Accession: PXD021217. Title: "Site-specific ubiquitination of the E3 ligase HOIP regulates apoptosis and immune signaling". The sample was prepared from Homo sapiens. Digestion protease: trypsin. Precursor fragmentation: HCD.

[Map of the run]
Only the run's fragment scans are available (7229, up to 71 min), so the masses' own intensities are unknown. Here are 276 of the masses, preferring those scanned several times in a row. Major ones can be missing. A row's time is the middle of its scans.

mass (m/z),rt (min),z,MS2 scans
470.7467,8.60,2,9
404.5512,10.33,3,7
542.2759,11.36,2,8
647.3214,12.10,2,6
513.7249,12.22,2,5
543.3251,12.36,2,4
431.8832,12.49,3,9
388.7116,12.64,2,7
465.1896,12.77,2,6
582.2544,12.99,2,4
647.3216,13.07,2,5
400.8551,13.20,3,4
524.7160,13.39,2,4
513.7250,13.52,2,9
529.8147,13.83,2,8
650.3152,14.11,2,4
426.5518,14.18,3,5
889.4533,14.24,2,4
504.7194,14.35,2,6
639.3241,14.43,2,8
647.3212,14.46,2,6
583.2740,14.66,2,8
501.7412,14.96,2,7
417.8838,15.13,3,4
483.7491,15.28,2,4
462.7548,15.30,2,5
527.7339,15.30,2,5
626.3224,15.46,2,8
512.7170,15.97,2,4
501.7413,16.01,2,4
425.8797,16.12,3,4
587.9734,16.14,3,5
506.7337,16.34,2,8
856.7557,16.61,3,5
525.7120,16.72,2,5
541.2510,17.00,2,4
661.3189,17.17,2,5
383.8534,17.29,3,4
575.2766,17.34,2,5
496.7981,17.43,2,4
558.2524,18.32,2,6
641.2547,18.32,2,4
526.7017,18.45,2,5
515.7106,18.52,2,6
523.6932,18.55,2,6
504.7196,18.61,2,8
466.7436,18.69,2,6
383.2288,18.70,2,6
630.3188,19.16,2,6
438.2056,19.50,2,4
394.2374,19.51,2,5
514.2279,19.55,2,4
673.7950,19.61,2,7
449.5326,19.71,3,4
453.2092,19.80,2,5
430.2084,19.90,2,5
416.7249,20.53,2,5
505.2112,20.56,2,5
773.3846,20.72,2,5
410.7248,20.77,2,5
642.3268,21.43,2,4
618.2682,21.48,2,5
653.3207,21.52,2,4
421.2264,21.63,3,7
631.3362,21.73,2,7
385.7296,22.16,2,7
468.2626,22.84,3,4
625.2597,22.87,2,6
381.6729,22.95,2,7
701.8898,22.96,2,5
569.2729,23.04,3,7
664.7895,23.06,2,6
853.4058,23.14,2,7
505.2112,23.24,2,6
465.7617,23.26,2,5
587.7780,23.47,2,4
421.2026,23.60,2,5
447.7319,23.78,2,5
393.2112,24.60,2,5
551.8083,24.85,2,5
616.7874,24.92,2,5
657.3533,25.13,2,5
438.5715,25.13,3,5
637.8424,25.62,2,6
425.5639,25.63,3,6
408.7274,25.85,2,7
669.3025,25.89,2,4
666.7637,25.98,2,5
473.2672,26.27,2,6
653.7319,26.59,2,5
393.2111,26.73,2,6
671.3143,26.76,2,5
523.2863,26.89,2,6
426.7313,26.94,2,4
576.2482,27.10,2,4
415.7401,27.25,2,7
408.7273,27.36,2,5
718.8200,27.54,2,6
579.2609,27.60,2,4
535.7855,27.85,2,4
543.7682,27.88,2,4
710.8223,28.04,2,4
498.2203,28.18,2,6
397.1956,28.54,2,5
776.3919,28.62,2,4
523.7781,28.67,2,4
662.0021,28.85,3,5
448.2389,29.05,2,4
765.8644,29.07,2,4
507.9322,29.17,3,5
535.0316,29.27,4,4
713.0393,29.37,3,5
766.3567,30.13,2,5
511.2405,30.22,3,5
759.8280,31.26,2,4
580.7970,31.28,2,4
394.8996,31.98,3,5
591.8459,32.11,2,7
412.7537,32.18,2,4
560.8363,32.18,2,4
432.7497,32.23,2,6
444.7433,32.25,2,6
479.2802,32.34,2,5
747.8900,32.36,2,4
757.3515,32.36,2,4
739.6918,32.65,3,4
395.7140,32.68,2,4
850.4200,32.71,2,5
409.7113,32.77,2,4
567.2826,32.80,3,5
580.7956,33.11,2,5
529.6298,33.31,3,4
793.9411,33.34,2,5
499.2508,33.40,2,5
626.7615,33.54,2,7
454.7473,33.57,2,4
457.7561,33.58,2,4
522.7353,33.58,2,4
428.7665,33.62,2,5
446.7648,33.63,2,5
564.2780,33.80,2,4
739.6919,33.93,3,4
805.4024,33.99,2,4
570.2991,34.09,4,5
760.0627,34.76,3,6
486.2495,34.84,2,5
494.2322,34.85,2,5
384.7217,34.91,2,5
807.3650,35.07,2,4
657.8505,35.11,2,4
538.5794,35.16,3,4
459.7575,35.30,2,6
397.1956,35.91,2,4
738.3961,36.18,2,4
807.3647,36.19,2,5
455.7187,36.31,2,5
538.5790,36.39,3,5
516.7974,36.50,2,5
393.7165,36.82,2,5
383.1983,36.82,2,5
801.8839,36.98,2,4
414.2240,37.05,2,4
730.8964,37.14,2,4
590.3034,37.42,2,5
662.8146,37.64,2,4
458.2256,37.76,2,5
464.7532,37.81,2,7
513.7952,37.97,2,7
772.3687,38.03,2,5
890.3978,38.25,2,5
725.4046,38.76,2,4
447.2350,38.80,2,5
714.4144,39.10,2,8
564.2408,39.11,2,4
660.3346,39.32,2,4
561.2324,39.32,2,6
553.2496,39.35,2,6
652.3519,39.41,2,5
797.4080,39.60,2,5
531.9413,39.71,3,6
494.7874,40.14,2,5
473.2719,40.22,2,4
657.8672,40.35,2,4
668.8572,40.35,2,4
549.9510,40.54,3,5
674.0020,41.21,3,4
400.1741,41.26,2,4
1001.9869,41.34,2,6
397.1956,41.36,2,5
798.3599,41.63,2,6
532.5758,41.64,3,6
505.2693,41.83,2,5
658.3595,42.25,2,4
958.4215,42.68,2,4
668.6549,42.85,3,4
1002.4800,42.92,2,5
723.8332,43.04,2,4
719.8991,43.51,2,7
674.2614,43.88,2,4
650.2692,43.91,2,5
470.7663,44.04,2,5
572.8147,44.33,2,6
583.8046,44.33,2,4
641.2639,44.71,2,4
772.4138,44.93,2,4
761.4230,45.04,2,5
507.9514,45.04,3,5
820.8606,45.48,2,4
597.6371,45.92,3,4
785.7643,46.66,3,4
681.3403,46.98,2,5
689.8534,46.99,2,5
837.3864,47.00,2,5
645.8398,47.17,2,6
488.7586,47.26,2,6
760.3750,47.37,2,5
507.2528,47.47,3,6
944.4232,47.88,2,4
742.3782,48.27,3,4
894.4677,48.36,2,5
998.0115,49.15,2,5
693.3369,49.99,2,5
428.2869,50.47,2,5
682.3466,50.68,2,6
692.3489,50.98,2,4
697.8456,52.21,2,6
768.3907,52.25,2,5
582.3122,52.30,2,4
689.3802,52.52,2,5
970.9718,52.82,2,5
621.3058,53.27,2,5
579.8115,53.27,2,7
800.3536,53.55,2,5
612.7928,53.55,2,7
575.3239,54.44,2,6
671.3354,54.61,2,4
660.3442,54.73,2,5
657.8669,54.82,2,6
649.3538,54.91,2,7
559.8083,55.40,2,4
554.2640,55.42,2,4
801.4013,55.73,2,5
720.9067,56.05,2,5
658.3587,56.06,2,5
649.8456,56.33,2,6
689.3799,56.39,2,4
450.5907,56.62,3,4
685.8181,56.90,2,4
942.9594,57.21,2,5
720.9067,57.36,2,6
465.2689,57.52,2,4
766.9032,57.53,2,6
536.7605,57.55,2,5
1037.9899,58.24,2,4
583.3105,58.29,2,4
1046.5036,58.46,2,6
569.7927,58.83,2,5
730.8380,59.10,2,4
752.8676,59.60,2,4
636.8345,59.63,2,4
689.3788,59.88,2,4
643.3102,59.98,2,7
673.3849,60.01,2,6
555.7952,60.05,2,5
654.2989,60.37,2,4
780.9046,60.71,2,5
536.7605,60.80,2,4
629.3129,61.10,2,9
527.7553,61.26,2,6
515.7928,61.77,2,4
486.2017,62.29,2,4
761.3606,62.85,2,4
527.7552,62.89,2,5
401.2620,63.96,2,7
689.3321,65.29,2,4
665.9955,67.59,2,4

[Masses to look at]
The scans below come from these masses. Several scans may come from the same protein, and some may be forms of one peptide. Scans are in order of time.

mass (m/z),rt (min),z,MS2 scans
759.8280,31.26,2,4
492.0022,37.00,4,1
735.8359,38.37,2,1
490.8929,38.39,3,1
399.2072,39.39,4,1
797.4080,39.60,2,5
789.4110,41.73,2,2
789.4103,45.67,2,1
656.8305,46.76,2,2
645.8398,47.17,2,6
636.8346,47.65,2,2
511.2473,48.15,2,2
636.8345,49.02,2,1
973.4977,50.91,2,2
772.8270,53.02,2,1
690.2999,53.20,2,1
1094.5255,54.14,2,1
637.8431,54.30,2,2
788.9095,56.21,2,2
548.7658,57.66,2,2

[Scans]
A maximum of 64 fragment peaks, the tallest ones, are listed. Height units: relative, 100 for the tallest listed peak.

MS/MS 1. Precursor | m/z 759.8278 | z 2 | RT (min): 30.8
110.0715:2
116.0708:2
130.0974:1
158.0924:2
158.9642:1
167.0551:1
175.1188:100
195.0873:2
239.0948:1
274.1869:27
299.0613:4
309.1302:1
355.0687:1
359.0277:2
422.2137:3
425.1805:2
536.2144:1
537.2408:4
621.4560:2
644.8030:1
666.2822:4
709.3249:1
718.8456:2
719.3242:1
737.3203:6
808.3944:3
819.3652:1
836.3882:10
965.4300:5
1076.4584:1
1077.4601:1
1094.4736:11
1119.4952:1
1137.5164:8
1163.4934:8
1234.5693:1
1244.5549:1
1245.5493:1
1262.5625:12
Peak annotations: immonium H at 110.0715, y1-NH3 at 158.0924, y1 at 175.1188, b2 at 195.0873, y2 at 274.1869, b3 at 309.1302, b4 at 422.2137, y3 at 425.1805, y4-H2O at 536.2144, b5 at 537.2408, b6 at 666.2822, a7 at 709.3249, b7 at 737.3203, a8 at 808.3944, b8-NH3 at 819.3652, b8 at 836.3882, b9 at 965.4300, b10-H2O at 1076.4584, b10-H2O isotope at 1077.4601, b10 at 1094.4736
Peptide candidates:
#1 HGNLDEAVEEC[+47.9847]VR: 40%

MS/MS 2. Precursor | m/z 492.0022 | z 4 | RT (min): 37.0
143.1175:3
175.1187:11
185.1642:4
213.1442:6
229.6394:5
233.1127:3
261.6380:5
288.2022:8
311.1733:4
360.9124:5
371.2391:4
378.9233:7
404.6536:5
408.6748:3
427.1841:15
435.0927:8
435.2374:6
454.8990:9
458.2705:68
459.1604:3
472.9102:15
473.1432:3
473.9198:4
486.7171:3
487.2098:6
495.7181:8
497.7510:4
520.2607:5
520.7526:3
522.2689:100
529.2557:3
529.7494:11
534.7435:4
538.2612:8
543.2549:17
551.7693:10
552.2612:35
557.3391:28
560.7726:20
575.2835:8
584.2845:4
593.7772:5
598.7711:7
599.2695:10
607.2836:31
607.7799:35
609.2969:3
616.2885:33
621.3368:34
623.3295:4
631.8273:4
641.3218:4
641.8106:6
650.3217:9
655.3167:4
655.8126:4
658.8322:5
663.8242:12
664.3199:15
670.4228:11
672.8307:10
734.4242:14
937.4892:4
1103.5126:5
Peak annotations: y1 at 175.1187, y4-CH4SO++ at 229.6394, y4++ at 261.6380, y2 at 288.2022, y5++ at 311.1733, y3-CH4SO at 371.2391, y3 at 435.2374, y4-CH4SO at 458.2705, b8-H2O++ at 486.7171, b8-NH3++ at 487.2098, b8++ at 495.7181, y4 at 522.2689, b9-H2O++ at 543.2549, b9++ at 552.2612, y5-CH4SO at 557.3391, b10-H2O++ at 607.2836, b10-NH3++ at 607.7799, b10++ at 616.2885, y5 at 621.3368, b11-H2O++ at 663.8242, b11-NH3++ at 664.3199, y6-CH4SO at 670.4228, b11++ at 672.8307, y6 at 734.4242, b9 at 1103.5126
Peptide candidates:
#1 QDKM[Oxidation]REEGLQLVSM[Oxidation]IR: 99%

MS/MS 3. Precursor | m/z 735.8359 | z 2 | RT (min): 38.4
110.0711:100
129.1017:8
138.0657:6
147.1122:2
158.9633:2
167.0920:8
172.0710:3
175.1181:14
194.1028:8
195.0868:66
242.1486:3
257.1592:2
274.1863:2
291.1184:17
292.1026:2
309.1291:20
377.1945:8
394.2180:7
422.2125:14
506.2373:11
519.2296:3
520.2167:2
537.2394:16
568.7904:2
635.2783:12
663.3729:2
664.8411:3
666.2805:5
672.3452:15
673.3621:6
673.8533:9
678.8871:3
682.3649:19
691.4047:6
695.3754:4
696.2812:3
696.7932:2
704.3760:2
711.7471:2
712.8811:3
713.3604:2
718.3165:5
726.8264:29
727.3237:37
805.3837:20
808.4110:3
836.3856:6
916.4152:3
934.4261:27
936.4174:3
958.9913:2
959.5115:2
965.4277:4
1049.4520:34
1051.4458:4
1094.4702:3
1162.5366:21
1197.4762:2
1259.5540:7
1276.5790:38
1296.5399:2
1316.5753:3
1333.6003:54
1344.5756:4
Peak annotations: immonium H at 110.0711, a2 at 167.0920, GN internal at 172.0710, y1 at 175.1181, b2 at 195.0868, y2-NH3 at 257.1592, y2 at 274.1863, b3-H2O at 291.1184, b3-NH3 at 292.1026, b3 at 309.1291, y3 at 377.1945, a4 at 394.2180, b4 at 422.2125, y4 at 506.2373, b5-H2O at 519.2296, b5-NH3 at 520.2167, b5 at 537.2394, y5 at 635.2783, b6 at 666.2805, precursor-H2O++ at 726.8264, precursor-NH3++ at 727.3237, y7 at 805.3837, b8 at 836.3856, y8-H2O at 916.4152, y8 at 934.4261, b9 at 965.4277, y9 at 1049.4520, b10 at 1094.4702, y10 at 1162.5366, b11 at 1197.4762, y11-NH3 at 1259.5540, y11 at 1276.5790, b12 at 1296.5399, y12-NH3 at 1316.5753, y12 at 1333.6003
Peptide candidates:
#1 HGNLDEAVEECVR: 90%

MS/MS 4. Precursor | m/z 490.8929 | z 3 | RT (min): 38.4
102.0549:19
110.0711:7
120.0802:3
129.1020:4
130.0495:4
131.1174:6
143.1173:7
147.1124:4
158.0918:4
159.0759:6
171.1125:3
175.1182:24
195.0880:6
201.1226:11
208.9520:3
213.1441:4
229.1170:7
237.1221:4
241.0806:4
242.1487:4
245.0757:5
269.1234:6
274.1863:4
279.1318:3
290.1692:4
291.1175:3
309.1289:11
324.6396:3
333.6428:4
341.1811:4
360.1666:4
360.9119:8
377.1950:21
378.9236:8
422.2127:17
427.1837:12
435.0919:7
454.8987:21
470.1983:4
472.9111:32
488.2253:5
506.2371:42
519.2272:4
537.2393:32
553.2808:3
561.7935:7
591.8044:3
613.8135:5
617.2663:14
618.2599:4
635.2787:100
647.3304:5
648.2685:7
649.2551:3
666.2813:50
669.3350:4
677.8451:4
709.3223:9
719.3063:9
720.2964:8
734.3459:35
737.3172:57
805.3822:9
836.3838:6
Same neutral mass as scan 3, in a different charge state and at about the same time. Shared peaks include that scan's b6, b8, y1, y2, y3, y4, y5 and y7.
Peak annotations: immonium E at 102.0549, immonium H at 110.0711, AV-CO internal at 143.1173, y1-NH3 at 158.0918, AV internal at 171.1125, y1 at 175.1182, b2 at 195.0880, LD-CO internal at 201.1226, LD internal at 229.1170, DE internal at 245.0757, b5++ at 269.1234, y2 at 274.1863, b3-H2O at 291.1175, b3 at 309.1289, b6-H2O++ at 324.6396, b6++ at 333.6428, y3-NH3 at 360.1666, y3 at 377.1950, b4 at 422.2127, y4-H2O at 488.2253, y4 at 506.2371, b5-H2O at 519.2272, b5 at 537.2393, y5-H2O at 617.2663, y5 at 635.2787, b6-H2O at 648.2685, b6-NH3 at 649.2551, b6 at 666.2813, a7 at 709.3223, b7-H2O at 719.3063, b7-NH3 at 720.2964, y6 at 734.3459, b7 at 737.3172, y7 at 805.3822, b8 at 836.3838
Peptide candidates:
#1 HGNLDEAVEECVR: 90%

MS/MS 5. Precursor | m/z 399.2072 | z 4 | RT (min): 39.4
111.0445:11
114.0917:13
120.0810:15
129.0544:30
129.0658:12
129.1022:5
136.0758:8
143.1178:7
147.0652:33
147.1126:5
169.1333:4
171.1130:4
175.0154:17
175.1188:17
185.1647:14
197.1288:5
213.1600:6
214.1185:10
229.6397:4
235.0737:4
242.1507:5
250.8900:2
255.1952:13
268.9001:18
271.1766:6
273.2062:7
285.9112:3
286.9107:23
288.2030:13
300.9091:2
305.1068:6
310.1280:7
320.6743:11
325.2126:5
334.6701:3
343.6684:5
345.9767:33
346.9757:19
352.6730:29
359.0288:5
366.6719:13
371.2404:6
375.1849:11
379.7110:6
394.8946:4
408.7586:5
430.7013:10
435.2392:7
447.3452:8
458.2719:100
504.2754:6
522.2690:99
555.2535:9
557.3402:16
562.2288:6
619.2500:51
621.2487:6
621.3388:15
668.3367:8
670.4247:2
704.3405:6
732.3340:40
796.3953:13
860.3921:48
Relative to scan 2, this peptide measures about 371.18 Da lighter. The peaks in common include scan 2's y1, y2, y3, y4 and y5. Moved by the same mass, divided by the ion's charge: scan 2's b8++ to 310.1280 (b5++ here), b9 to 732.3340 (b6 here), b9++ to 366.6719 (b6++ here), b10++ to 430.7013 (b7++ here).
Peak annotations: y1 at 175.1188, y2-NH3 at 271.1766, y2 at 288.2030, b5++ at 310.1280, b6++ at 366.6719, y3-CH4SO at 371.2404, b7++ at 430.7013, y3 at 435.2392, y4-CH4SO at 458.2719, y4 at 522.2690, b5-CH4SO at 555.2535, y5-CH4SO at 557.3402, b4 at 562.2288, b5 at 619.2500, y5 at 621.3388, b6-CH4SO at 668.3367, y6-CH4SO at 670.4247, a6 at 704.3405, b6 at 732.3340, b7-CH4SO at 796.3953, b7 at 860.3921
Peptide candidates:
#1 M[Oxidation]REEGLQLVSM[Oxidation]IR: 99%

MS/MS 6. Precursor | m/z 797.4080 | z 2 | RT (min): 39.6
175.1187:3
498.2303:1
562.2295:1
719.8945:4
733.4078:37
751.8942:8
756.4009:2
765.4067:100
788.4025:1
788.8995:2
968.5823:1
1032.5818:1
Peak annotations: y1 at 175.1187, b4-CH4SO at 498.2303, b4 at 562.2295, precursor-CH4SO++ at 765.4067, precursor-H2O++ at 788.4025, precursor-NH3++ at 788.8995, y9-CH4SO at 968.5823, y9 at 1032.5818
Peptide candidates:
#1 M[Oxidation]REEGLQLVSM[Oxidation]IR: 60%

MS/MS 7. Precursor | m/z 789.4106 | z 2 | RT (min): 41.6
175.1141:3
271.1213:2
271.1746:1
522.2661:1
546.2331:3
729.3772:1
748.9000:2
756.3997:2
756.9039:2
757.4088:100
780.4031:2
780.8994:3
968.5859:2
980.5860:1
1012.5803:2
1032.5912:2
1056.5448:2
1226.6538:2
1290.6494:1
Peak annotations: b2-NH3 at 271.1213, y2-NH3 at 271.1746, y4 at 522.2661, b4 at 546.2331, precursor-CH4SO++ at 757.4088, precursor-H2O++ at 780.4031, precursor-NH3++ at 780.8994, y9-CH4SO at 968.5859, y9 at 1032.5912, b9 at 1056.5448, y11 at 1290.6494
Peptide candidates:
#1 MREEGLQLVSM[Oxidation]IR: 90%

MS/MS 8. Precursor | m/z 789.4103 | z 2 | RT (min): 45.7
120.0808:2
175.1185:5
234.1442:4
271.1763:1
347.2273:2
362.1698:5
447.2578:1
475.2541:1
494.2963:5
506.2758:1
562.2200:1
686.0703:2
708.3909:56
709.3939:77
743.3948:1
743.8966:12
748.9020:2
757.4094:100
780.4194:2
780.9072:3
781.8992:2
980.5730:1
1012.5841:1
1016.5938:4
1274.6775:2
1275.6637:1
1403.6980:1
Peak annotations: y1 at 175.1185, y2-NH3 at 271.1763, y4 at 506.2758, precursor-CH4SO++ at 757.4094, y9 at 1016.5938, y11 at 1274.6775, b12 at 1403.6980
Peptide candidates:
#1 M[Oxidation]REEGLQLVSMIR: 90%

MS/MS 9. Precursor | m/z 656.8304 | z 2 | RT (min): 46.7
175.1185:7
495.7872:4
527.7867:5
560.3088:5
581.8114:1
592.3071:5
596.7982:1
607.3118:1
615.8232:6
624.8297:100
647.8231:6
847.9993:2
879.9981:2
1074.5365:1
Peak annotations: nothing assigned
Peptide candidates: no reliable match

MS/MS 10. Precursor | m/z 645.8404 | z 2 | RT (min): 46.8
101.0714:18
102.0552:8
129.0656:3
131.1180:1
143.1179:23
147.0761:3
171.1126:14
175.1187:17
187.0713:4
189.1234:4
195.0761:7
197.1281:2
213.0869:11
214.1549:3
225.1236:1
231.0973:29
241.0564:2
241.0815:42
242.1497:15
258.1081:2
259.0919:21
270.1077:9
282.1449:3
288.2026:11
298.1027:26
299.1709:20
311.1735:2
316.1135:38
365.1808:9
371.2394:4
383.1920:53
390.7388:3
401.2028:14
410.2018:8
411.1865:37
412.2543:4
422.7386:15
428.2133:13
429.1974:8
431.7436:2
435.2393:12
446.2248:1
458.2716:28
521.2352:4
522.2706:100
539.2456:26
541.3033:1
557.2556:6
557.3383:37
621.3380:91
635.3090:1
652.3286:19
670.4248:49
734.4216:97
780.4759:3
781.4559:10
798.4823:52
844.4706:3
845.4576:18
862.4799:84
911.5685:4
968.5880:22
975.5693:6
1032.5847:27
Compared with scan 7, the neutral mass is about 287.14 Da lighter. Recurring here: that scan's y4 and y9. Moved by the same mass: that scan's b4 to 259.0919 (b2 here).
Peak annotations: immonium Q at 101.0714, a1 at 102.0552, GL-CO internal at 143.1179, GL internal at 171.1126, y1 at 175.1187, EG internal at 187.0713, LQ-CO internal at 214.1549, a2 at 231.0973, b2-H2O at 241.0815, LQ internal at 242.1497, b2 at 259.0919, y2 at 288.2026, b3-H2O at 298.1027, GLQ internal at 299.1709, y5++ at 311.1735, b3 at 316.1135, y3-CH4SO at 371.2394, a4 at 401.2028, b4-H2O at 411.1865, GLQL internal at 412.2543, y7-H2O++ at 422.7386, EGLQ internal at 428.2133, b4 at 429.1974, y7++ at 431.7436, y3 at 435.2393, y4-CH4SO at 458.2716, y4 at 522.2706, b5-H2O at 539.2456, b5 at 557.2556, y5-CH4SO at 557.3383, y5 at 621.3380, b6-H2O at 652.3286, y6-CH4SO at 670.4248, y6 at 734.4216, y7-CH4SO at 798.4823, y7-H2O at 844.4706, y7-NH3 at 845.4576, y7 at 862.4799, y8-CH4SO at 911.5685, y9-CH4SO at 968.5880, y8 at 975.5693, y9 at 1032.5847
Peptide candidates:
#1 EEGLQLVSM[Oxidation]IR: 99%

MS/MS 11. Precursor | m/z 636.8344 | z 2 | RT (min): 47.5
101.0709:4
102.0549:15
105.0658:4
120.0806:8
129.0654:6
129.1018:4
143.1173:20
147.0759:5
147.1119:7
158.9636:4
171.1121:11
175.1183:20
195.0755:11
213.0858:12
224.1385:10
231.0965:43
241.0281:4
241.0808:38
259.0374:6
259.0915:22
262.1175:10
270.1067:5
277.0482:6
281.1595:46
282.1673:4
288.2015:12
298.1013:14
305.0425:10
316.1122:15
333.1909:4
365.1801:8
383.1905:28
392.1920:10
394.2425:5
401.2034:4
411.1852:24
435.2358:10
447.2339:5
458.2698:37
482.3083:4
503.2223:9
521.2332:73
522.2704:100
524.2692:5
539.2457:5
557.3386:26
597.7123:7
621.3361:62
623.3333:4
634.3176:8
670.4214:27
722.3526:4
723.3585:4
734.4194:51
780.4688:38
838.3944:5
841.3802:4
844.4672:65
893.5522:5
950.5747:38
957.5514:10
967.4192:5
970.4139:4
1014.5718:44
Peak annotations: nothing assigned
Peptide candidates: unidentified

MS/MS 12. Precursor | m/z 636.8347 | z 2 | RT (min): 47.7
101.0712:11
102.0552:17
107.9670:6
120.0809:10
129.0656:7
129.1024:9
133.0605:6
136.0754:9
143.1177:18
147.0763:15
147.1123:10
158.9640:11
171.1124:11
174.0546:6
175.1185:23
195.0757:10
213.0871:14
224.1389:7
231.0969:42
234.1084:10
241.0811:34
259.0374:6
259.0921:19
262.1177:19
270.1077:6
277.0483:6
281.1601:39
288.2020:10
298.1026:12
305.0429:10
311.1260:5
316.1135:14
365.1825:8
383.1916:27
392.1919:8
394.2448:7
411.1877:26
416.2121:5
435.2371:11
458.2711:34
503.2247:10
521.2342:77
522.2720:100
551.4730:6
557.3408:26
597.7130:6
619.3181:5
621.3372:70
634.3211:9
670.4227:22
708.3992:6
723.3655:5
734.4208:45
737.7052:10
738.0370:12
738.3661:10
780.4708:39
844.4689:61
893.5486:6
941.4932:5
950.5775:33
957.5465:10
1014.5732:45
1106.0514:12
Peak annotations: nothing assigned
Peptide candidates: unidentified

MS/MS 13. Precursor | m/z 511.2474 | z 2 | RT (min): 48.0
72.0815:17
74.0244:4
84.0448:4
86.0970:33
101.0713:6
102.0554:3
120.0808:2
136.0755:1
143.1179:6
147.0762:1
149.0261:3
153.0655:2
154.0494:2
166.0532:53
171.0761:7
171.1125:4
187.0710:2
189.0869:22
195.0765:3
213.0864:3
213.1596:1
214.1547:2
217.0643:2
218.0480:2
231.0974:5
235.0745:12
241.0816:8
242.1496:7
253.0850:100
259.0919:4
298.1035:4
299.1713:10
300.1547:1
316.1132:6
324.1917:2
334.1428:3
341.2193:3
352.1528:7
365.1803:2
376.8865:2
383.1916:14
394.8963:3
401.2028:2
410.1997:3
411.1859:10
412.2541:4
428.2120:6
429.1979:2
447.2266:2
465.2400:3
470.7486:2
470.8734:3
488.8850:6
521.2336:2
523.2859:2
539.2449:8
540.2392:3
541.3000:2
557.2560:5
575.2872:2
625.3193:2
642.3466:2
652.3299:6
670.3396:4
Relative to scan 10, the neutral mass is about 269.19 Da lighter. Recurring here: that scan's b2, b3, b4 and b5. Shifted by that mass: scan 10's y3 to 166.0532 (y1 here), y4 to 253.0850 (y2 here), y5 to 352.1528 (y3 here), y6 to 465.2400 (y4 here).
Peak annotations: immonium V at 72.0815, immonium E-H2O at 84.0448, immonium L/I at 86.0970, immonium Q at 101.0713, a1 at 102.0554, GL-CO internal at 143.1179, y1 at 166.0532, GL internal at 171.1125, EG internal at 187.0710, y2-CH4SO at 189.0869, LV internal at 213.1596, LQ-CO internal at 214.1547, a2 at 231.0974, y2-H2O at 235.0745, b2-H2O at 241.0816, LQ internal at 242.1496, y2 at 253.0850, b2 at 259.0919, b3-H2O at 298.1035, GLQ internal at 299.1713, EGL internal at 300.1547, b3 at 316.1132, y3-H2O at 334.1428, QLV internal at 341.2193, y3 at 352.1528, a4 at 401.2028, b4-H2O at 411.1859, GLQL internal at 412.2541, EGLQ internal at 428.2120, b4 at 429.1979, y4-H2O at 447.2266, y4 at 465.2400, b5-H2O at 539.2449, b5 at 557.2560, y5-H2O at 575.2872, a6 at 642.3466, b6-H2O at 652.3299, b6 at 670.3396
Peptide candidates:
#1 EEGLQLVSM[Oxidation]: 99%

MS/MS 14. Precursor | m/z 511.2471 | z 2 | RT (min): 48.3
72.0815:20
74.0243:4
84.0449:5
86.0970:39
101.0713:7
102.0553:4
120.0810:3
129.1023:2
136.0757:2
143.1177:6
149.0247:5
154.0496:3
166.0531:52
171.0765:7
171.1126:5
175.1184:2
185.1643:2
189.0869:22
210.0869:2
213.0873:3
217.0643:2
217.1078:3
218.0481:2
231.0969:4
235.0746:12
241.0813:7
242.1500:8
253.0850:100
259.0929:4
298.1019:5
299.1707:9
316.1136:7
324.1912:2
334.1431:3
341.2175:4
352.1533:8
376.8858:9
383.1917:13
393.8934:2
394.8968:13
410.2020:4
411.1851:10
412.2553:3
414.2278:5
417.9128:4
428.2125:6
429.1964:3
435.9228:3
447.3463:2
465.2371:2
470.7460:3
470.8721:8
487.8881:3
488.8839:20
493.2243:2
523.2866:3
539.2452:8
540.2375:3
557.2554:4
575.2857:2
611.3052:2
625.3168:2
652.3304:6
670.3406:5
Same precursor as scan 13 and at about the same time. Recurring here: that scan's b3, b4, b5, b6, y1, y2, y3 and y4.
Peak annotations: immonium V at 72.0815, immonium E-H2O at 84.0449, immonium L/I at 86.0970, immonium Q at 101.0713, a1 at 102.0553, GL-CO internal at 143.1177, y1 at 166.0531, GL internal at 171.1126, y2-CH4SO at 189.0869, a2 at 231.0969, y2-H2O at 235.0746, b2-H2O at 241.0813, LQ internal at 242.1500, y2 at 253.0850, b2 at 259.0929, b3-H2O at 298.1019, GLQ internal at 299.1707, b3 at 316.1136, y3-H2O at 334.1431, QLV internal at 341.2175, y3 at 352.1533, b4-H2O at 411.1851, GLQL internal at 412.2553, EGLQ internal at 428.2125, b4 at 429.1964, y4 at 465.2371, b5-H2O at 539.2452, b5 at 557.2554, y5-H2O at 575.2857, b6-H2O at 652.3304, b6 at 670.3406
Peptide candidates:
#1 EEGLQLVSM[Oxidation]: 99%

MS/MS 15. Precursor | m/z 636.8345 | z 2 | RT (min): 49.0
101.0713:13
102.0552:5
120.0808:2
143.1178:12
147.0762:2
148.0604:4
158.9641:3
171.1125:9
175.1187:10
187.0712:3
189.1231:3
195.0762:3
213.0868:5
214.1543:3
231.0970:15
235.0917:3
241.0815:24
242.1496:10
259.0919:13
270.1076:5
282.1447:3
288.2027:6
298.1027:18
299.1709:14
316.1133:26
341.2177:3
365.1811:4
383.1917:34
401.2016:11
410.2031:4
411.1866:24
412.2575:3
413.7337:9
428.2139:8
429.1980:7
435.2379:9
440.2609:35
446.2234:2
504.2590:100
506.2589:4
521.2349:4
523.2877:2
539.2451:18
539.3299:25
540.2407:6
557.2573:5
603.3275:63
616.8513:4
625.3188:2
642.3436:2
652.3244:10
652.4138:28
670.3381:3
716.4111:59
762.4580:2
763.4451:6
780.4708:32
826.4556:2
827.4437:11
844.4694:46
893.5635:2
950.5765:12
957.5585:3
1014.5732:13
Against scan 10, the neutral mass is about 18.01 Da lighter. Shared peaks include scan 10's b2, b3, b4, b5, y1, y2 and y3. Shifted by that mass: scan 10's y4 to 504.2590, y5 to 603.3275, y6 to 716.4111, y7 to 844.4694, y8 to 957.5585.
Peak annotations: immonium Q at 101.0713, a1 at 102.0552, GL-CO internal at 143.1178, GL internal at 171.1125, y1 at 175.1187, EG internal at 187.0712, LQ-CO internal at 214.1543, a2 at 231.0970, b2-H2O at 241.0815, LQ internal at 242.1496, b2 at 259.0919, y2 at 288.2027, b3-H2O at 298.1027, GLQ internal at 299.1709, b3 at 316.1133, QLV internal at 341.2177, a4 at 401.2016, b4-H2O at 411.1866, GLQL internal at 412.2575, y7-H2O++ at 413.7337, EGLQ internal at 428.2139, b4 at 429.1980, y3 at 435.2379, y4-CH4SO at 440.2609, y4 at 504.2590, b5-H2O at 539.2451, y5-CH4SO at 539.3299, b5 at 557.2573, y5 at 603.3275, a6 at 642.3436, b6-H2O at 652.3244, y6-CH4SO at 652.4138, b6 at 670.3381, y6 at 716.4111, y7-CH4SO at 780.4708, y7-H2O at 826.4556, y7-NH3 at 827.4437, y7 at 844.4694, y9-CH4SO at 950.5765, y8 at 957.5585, y9 at 1014.5732
Peptide candidates:
#1 EEGLQLVS[Dehydrated]M[Oxidation]IR: 90%

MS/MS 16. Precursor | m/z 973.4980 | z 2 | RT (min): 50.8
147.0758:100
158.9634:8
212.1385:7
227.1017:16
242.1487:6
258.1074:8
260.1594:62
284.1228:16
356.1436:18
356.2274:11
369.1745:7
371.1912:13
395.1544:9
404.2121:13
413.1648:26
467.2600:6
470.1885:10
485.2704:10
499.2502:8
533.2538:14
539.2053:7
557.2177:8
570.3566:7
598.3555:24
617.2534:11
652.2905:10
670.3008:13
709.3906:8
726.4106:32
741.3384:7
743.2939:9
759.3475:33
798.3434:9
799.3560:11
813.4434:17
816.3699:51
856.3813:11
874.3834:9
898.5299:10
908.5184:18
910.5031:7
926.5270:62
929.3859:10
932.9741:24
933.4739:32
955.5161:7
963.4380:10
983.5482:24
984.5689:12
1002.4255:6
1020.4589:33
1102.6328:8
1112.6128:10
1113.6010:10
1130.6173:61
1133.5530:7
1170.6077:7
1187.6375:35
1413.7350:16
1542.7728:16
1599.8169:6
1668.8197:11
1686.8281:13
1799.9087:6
Peak annotations: y1 at 147.0758, PE internal at 227.1017, y2-H2O at 242.1487, QE internal at 258.1074, y2 at 260.1594, GPE internal at 284.1228, PEE internal at 356.1436, b3 at 356.2274, QEL internal at 371.1912, y4 at 404.2121, GPEE internal at 413.1648, b4-H2O at 467.2600, b4 at 485.2704, QELQ internal at 499.2502, y5 at 533.2538, a5 at 570.3566, b5 at 598.3555, b6-NH3 at 709.3906, b6 at 726.4106, y7-H2O at 741.3384, y7 at 759.3475, b7 at 813.4434, y8 at 816.3699, a8 at 898.5299, b8-H2O at 908.5184, b8 at 926.5270, y9 at 963.4380, b9 at 983.5482, y10 at 1020.4589, b10-H2O at 1112.6128, b10 at 1130.6173, y11 at 1133.5530, b11-NH3 at 1170.6077, b11 at 1187.6375, b13 at 1413.7350, b14 at 1542.7728, b16-H2O at 1668.8197, b16 at 1686.8281, b17 at 1799.9087
Peptide candidates:
#1 KVQELQSLGFGPEEGSLQ: 99%

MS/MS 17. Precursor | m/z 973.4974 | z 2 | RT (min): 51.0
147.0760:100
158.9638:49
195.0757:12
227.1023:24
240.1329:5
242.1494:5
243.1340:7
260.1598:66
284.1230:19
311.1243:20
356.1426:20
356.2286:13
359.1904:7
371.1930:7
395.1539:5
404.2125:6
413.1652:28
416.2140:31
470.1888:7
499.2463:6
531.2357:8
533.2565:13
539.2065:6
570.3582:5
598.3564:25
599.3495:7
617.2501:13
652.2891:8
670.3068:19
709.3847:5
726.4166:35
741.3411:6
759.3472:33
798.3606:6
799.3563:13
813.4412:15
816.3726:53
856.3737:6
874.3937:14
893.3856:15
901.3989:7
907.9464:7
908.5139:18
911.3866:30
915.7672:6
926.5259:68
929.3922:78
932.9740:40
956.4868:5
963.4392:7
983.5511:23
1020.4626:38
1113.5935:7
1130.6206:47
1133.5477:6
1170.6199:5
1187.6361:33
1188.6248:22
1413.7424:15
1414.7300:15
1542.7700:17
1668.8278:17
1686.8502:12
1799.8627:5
The same precursor as scan 16 and at about the same time. The peaks in common include that scan's y2, y4, y5, y7, y8, y9, y10 and y11.
Peak annotations: y1 at 147.0760, PE internal at 227.1023, y2-H2O at 242.1494, y2-NH3 at 243.1340, y2 at 260.1598, GPE internal at 284.1230, PEE internal at 356.1426, b3 at 356.2286, QEL internal at 371.1930, y4 at 404.2125, GPEE internal at 413.1652, y5 at 533.2565, a5 at 570.3582, b5 at 598.3564, b6-NH3 at 709.3847, b6 at 726.4166, y7-H2O at 741.3411, y7 at 759.3472, y8-H2O at 798.3606, y8-NH3 at 799.3563, b7 at 813.4412, y8 at 816.3726, b8-H2O at 908.5139, b8 at 926.5259, y9 at 963.4392, b9 at 983.5511, y10 at 1020.4626, b10-NH3 at 1113.5935, b10 at 1130.6206, y11 at 1133.5477, b11-NH3 at 1170.6199, b11 at 1187.6361, b13 at 1413.7424, b14 at 1542.7700, b16-H2O at 1668.8278, b16 at 1686.8502, y17-H2O at 1799.8627
Peptide candidates:
#1 KVQELQSLGFGPEEGSLQ: 99%

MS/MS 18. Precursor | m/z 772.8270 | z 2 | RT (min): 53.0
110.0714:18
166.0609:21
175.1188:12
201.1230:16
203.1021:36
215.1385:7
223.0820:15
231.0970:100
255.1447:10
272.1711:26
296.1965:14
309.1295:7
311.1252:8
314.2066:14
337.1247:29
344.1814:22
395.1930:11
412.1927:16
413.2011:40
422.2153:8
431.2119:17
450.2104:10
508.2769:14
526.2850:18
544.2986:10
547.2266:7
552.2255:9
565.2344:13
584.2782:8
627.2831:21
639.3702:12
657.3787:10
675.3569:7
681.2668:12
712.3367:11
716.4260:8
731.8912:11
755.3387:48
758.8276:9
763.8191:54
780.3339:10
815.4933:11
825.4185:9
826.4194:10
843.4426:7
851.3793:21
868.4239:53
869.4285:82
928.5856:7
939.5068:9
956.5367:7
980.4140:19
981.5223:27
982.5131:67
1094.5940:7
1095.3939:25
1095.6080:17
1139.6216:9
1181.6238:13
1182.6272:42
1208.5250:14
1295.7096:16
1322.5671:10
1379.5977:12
Peak annotations: immonium H at 110.0714, b1 at 166.0609, y1 at 175.1188, b2 at 223.0820, a3 at 309.1295, b3 at 337.1247, a4 at 422.2153, b4 at 450.2104, b5-H2O at 547.2266, y4 at 552.2255, b5 at 565.2344, y5 at 681.2668, precursor-H2O++ at 763.8191, y6 at 780.3339, y7 at 851.3793, y8 at 980.4140, y10 at 1208.5250, y11 at 1322.5671, y12 at 1379.5977
Peptide candidates:
#1 [+27.9949]-HGNLDEAVEEC[+45.9877]VR: 35%

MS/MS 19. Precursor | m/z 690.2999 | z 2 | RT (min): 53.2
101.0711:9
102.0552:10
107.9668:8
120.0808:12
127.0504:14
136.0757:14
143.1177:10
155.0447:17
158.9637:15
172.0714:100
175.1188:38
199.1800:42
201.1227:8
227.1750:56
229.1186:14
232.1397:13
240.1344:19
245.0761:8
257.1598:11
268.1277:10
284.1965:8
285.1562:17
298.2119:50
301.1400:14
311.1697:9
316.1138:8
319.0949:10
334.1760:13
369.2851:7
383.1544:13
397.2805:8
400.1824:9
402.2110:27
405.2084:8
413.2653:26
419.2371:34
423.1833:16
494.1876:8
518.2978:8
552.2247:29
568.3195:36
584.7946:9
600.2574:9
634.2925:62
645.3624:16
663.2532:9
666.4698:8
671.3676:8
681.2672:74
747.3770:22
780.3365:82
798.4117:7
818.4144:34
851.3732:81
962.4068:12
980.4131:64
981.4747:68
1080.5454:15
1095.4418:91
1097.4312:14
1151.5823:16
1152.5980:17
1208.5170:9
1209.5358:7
Peak annotations: immonium E at 102.0552, b2-NH3 at 155.0447, b2 at 172.0714, y1 at 175.1188, LD-CO internal at 201.1227, LD internal at 229.1186, DE internal at 245.0761, a3 at 257.1598, b3-NH3 at 268.1277, b3 at 285.1562, DEA internal at 316.1138, b4-NH3 at 383.1544, b4 at 400.1824, y3 at 423.1833, y4 at 552.2247, b6 at 600.2574, y5-H2O at 663.2532, y5 at 681.2672, y6 at 780.3365, y7 at 851.3732, y8-H2O at 962.4068, y8 at 980.4131, y9 at 1095.4418, y10 at 1208.5170
Peptide candidates:
#1 GNLDEAVEEC[+45.9877]VR: 90%

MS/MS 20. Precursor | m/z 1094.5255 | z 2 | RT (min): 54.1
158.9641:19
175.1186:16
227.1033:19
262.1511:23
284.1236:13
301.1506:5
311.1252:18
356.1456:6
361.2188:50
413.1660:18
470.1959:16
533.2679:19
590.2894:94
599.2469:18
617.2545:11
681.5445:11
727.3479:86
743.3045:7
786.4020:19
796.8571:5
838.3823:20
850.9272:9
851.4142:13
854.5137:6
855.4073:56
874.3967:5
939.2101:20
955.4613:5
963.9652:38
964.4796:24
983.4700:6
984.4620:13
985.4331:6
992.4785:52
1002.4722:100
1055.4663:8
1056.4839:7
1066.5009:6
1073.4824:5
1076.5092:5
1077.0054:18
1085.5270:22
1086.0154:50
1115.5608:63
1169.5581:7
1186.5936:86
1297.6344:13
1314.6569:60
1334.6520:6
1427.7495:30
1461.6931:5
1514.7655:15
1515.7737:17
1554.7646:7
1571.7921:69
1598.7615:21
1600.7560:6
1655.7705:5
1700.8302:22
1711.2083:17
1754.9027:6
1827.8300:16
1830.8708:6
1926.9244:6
Peak annotations: y1 at 175.1186, PE internal at 227.1033, y2 at 262.1511, GPE internal at 284.1236, PEE internal at 356.1456, y3 at 361.2188, GPEE internal at 413.1660, b5-H2O at 470.1959, y5 at 533.2679, y6 at 590.2894, b6-H2O at 599.2469, b6 at 617.2545, y7 at 727.3479, b8-H2O at 743.3045, y15++ at 786.4020, y8-NH3 at 838.3823, y16++ at 850.9272, y8 at 855.4073, b9 at 874.3967, y18-NH3++ at 955.4613, b19++ at 963.9652, y19-H2O++ at 983.4700, y9-H2O at 984.4620, b10-NH3 at 985.4331, y19++ at 992.4785, b11-H2O at 1055.4663, b11 at 1073.4824, precursor-H2O++ at 1085.5270, precursor-NH3++ at 1086.0154, y10 at 1115.5608, b12-NH3 at 1169.5581, b12 at 1186.5936, y12-NH3 at 1297.6344, y12 at 1314.6569, y13 at 1427.7495, b14 at 1461.6931, y14 at 1514.7655, y14 isotope at 1515.7737, y15-NH3 at 1554.7646, y15 at 1571.7921, b15 at 1598.7615, b16 at 1655.7705, y16 at 1700.8302, b18 at 1827.8300, b19 at 1926.9244
Peptide candidates:
#1 GFGPEEGSLQALFQHGGDVSR: 99%

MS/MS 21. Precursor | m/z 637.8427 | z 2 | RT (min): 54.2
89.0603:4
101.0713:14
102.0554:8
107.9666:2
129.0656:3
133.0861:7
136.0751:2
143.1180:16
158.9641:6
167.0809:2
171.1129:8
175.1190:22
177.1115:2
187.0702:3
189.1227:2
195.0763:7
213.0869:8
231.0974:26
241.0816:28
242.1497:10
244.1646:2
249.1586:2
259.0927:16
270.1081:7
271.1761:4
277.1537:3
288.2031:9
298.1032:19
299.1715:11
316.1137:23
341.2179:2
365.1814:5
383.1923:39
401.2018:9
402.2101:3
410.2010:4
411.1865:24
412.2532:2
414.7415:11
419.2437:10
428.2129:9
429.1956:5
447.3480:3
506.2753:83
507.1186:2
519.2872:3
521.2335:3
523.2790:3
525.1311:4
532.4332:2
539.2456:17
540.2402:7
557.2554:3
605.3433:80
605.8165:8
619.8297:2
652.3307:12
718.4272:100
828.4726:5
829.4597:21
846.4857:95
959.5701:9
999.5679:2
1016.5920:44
Relative to scan 10, this peptide measures about 16.00 Da lighter. The peaks in common include that scan's b2, b3, b4, b5, y1 and y2. Shifted by that mass: scan 10's y3 to 419.2437, y4 to 506.2753, y5 to 605.3433, y6 to 718.4272, y7 to 846.4857.
Peak annotations: immonium Q at 101.0713, a1 at 102.0554, GL-CO internal at 143.1180, GL internal at 171.1129, y1 at 175.1190, EG internal at 187.0702, a2 at 231.0974, b2-H2O at 241.0816, LQ internal at 242.1497, b2 at 259.0927, y2-NH3 at 271.1761, y2 at 288.2031, b3-H2O at 298.1032, GLQ internal at 299.1715, b3 at 316.1137, QLV internal at 341.2179, a4 at 401.2018, b4-H2O at 411.1865, GLQL internal at 412.2532, y7-H2O++ at 414.7415, y3 at 419.2437, EGLQ internal at 428.2129, b4 at 429.1956, y4 at 506.2753, b5-H2O at 539.2456, b5 at 557.2554, y5 at 605.3433, b6-H2O at 652.3307, y6 at 718.4272, y7-H2O at 828.4726, y7-NH3 at 829.4597, y7 at 846.4857, y8 at 959.5701, y9-NH3 at 999.5679, y9 at 1016.5920
Peptide candidates:
#1 EEGLQLVSMIR: 99%

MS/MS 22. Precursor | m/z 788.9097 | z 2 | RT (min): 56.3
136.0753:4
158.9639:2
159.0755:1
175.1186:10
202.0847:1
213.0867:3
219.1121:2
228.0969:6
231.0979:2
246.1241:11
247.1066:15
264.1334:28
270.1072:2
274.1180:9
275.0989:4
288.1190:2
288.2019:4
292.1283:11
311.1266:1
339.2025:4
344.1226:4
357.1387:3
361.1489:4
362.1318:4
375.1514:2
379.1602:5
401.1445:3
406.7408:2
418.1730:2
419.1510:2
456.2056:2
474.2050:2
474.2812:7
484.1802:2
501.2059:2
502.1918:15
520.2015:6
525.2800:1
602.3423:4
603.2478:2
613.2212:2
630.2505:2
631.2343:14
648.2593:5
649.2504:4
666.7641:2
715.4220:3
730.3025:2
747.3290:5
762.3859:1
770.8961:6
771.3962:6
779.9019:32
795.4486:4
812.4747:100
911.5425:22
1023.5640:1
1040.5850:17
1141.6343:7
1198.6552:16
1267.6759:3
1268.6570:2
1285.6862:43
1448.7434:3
Peak annotations: immonium Y at 136.0753, GT internal at 159.0755, y1 at 175.1186, TE-H2O internal at 213.0867, TE internal at 231.0979, a2 at 264.1334, GTE-H2O internal at 270.1072, b2-H2O at 274.1180, b2-NH3 at 275.0989, GTE internal at 288.1190, y2 at 288.2019, b2 at 292.1283, PLQ internal at 339.2025, b3-H2O at 361.1489, b3-NH3 at 362.1318, SGTE internal at 375.1514, b3 at 379.1602, y6++ at 406.7408, b4-H2O at 418.1730, b4-NH3 at 419.1510, y3 at 474.2812, b5-NH3 at 520.2015, PLQW internal at 525.2800, y4 at 602.3423, b6-H2O at 648.2593, b6-NH3 at 649.2504, y5 at 715.4220, b7-H2O at 747.3290, precursor-H2O++ at 779.9019, y6-NH3 at 795.4486, y6 at 812.4747, y7 at 911.5425, y8-NH3 at 1023.5640, y8 at 1040.5850, y9 at 1141.6343, y10 at 1198.6552, y11-H2O at 1267.6759, y11-NH3 at 1268.6570, y11 at 1285.6862, y12 at 1448.7434
Peptide candidates:
#1 QYSGTEVPLQWLR: 99%

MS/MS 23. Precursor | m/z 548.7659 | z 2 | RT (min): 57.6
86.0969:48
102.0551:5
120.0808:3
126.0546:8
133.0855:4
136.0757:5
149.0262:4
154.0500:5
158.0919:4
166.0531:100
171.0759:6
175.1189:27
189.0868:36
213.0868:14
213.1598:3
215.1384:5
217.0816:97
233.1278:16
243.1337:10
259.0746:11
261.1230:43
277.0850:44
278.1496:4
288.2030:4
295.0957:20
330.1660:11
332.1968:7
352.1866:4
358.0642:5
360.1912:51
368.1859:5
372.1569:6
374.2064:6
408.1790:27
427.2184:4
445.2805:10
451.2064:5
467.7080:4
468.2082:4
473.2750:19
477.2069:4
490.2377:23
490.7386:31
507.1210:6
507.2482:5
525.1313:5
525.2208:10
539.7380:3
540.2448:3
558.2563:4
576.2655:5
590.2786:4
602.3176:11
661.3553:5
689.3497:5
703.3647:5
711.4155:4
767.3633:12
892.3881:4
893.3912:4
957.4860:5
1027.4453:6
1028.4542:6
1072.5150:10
Peak annotations: immonium L/I at 86.0969, immonium E at 102.0551, immonium Y at 136.0757, y1 at 166.0531, a2 at 189.0868, VL internal at 213.1598, EL-CO internal at 215.1384, b2 at 217.0816, PY-CO internal at 233.1278, EL internal at 243.1337, PY internal at 261.1230, y2-H2O at 277.0850, y2 at 295.0957, b3 at 330.1660, PYV internal at 360.1912, LPY internal at 374.2064, y3 at 408.1790, b4 at 427.2184, LPYV internal at 473.2750, y4 at 507.2482, b5 at 590.2786, PYVLE internal at 602.3176, a6 at 661.3553, b6 at 689.3497, y6-CH4SO at 703.3647, y6 at 767.3633
Peptide candidates:
#1 SELPYVLEM[Oxidation]: 99%

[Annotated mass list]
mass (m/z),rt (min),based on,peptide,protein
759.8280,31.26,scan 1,HGNLDEAVEEC[+47.9847]VR (only a guess),"RNF31, if the peptide is right"
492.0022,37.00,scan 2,QDKM[Oxidation]REEGLQLVSM[Oxidation]IR,RNF31
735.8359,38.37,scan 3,HGNLDEAVEECVR,RNF31
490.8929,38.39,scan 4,HGNLDEAVEECVR,RNF31
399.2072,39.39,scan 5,M[Oxidation]REEGLQLVSM[Oxidation]IR,RNF31
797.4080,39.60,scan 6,M[Oxidation]REEGLQLVSM[Oxidation]IR (uncertain),"RNF31, if the peptide is right"
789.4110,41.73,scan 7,MREEGLQLVSM[Oxidation]IR,RNF31
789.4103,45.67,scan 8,M[Oxidation]REEGLQLVSMIR,RNF31
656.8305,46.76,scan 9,no label,-
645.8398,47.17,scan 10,EEGLQLVSM[Oxidation]IR,RNF31
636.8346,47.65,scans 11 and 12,no label,-
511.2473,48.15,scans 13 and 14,EEGLQLVSM[Oxidation],RNF31
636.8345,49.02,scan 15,EEGLQLVS[Dehydrated]M[Oxidation]IR,RNF31
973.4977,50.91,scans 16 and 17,KVQELQSLGFGPEEGSLQ,RNF31
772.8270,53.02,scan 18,[+27.9949]-HGNLDEAVEEC[+45.9877]VR (only a guess),"RNF31, if the peptide is right"
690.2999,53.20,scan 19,GNLDEAVEEC[+45.9877]VR,RNF31
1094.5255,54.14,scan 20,GFGPEEGSLQALFQHGGDVSR,RNF31
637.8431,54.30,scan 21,EEGLQLVSMIR,RNF31
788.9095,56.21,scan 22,QYSGTEVPLQWLR,RNF31
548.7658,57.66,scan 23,SELPYVLEM[Oxidation],RNF31

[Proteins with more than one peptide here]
- Scans 2, 3, 4, 5, 7, 8, 10, 13, 14, 15, 16, 17, 19, 20, 21, 22 and 23: 10 peptides of E3 ubiquitin-protein ligase RNF31 (RNF31, Q96EP0). These scans cover residues 481-496, 513-534, 562-574 and 579-607 of its 1072 residues. Scans 1, 6 and 18 may belong here too.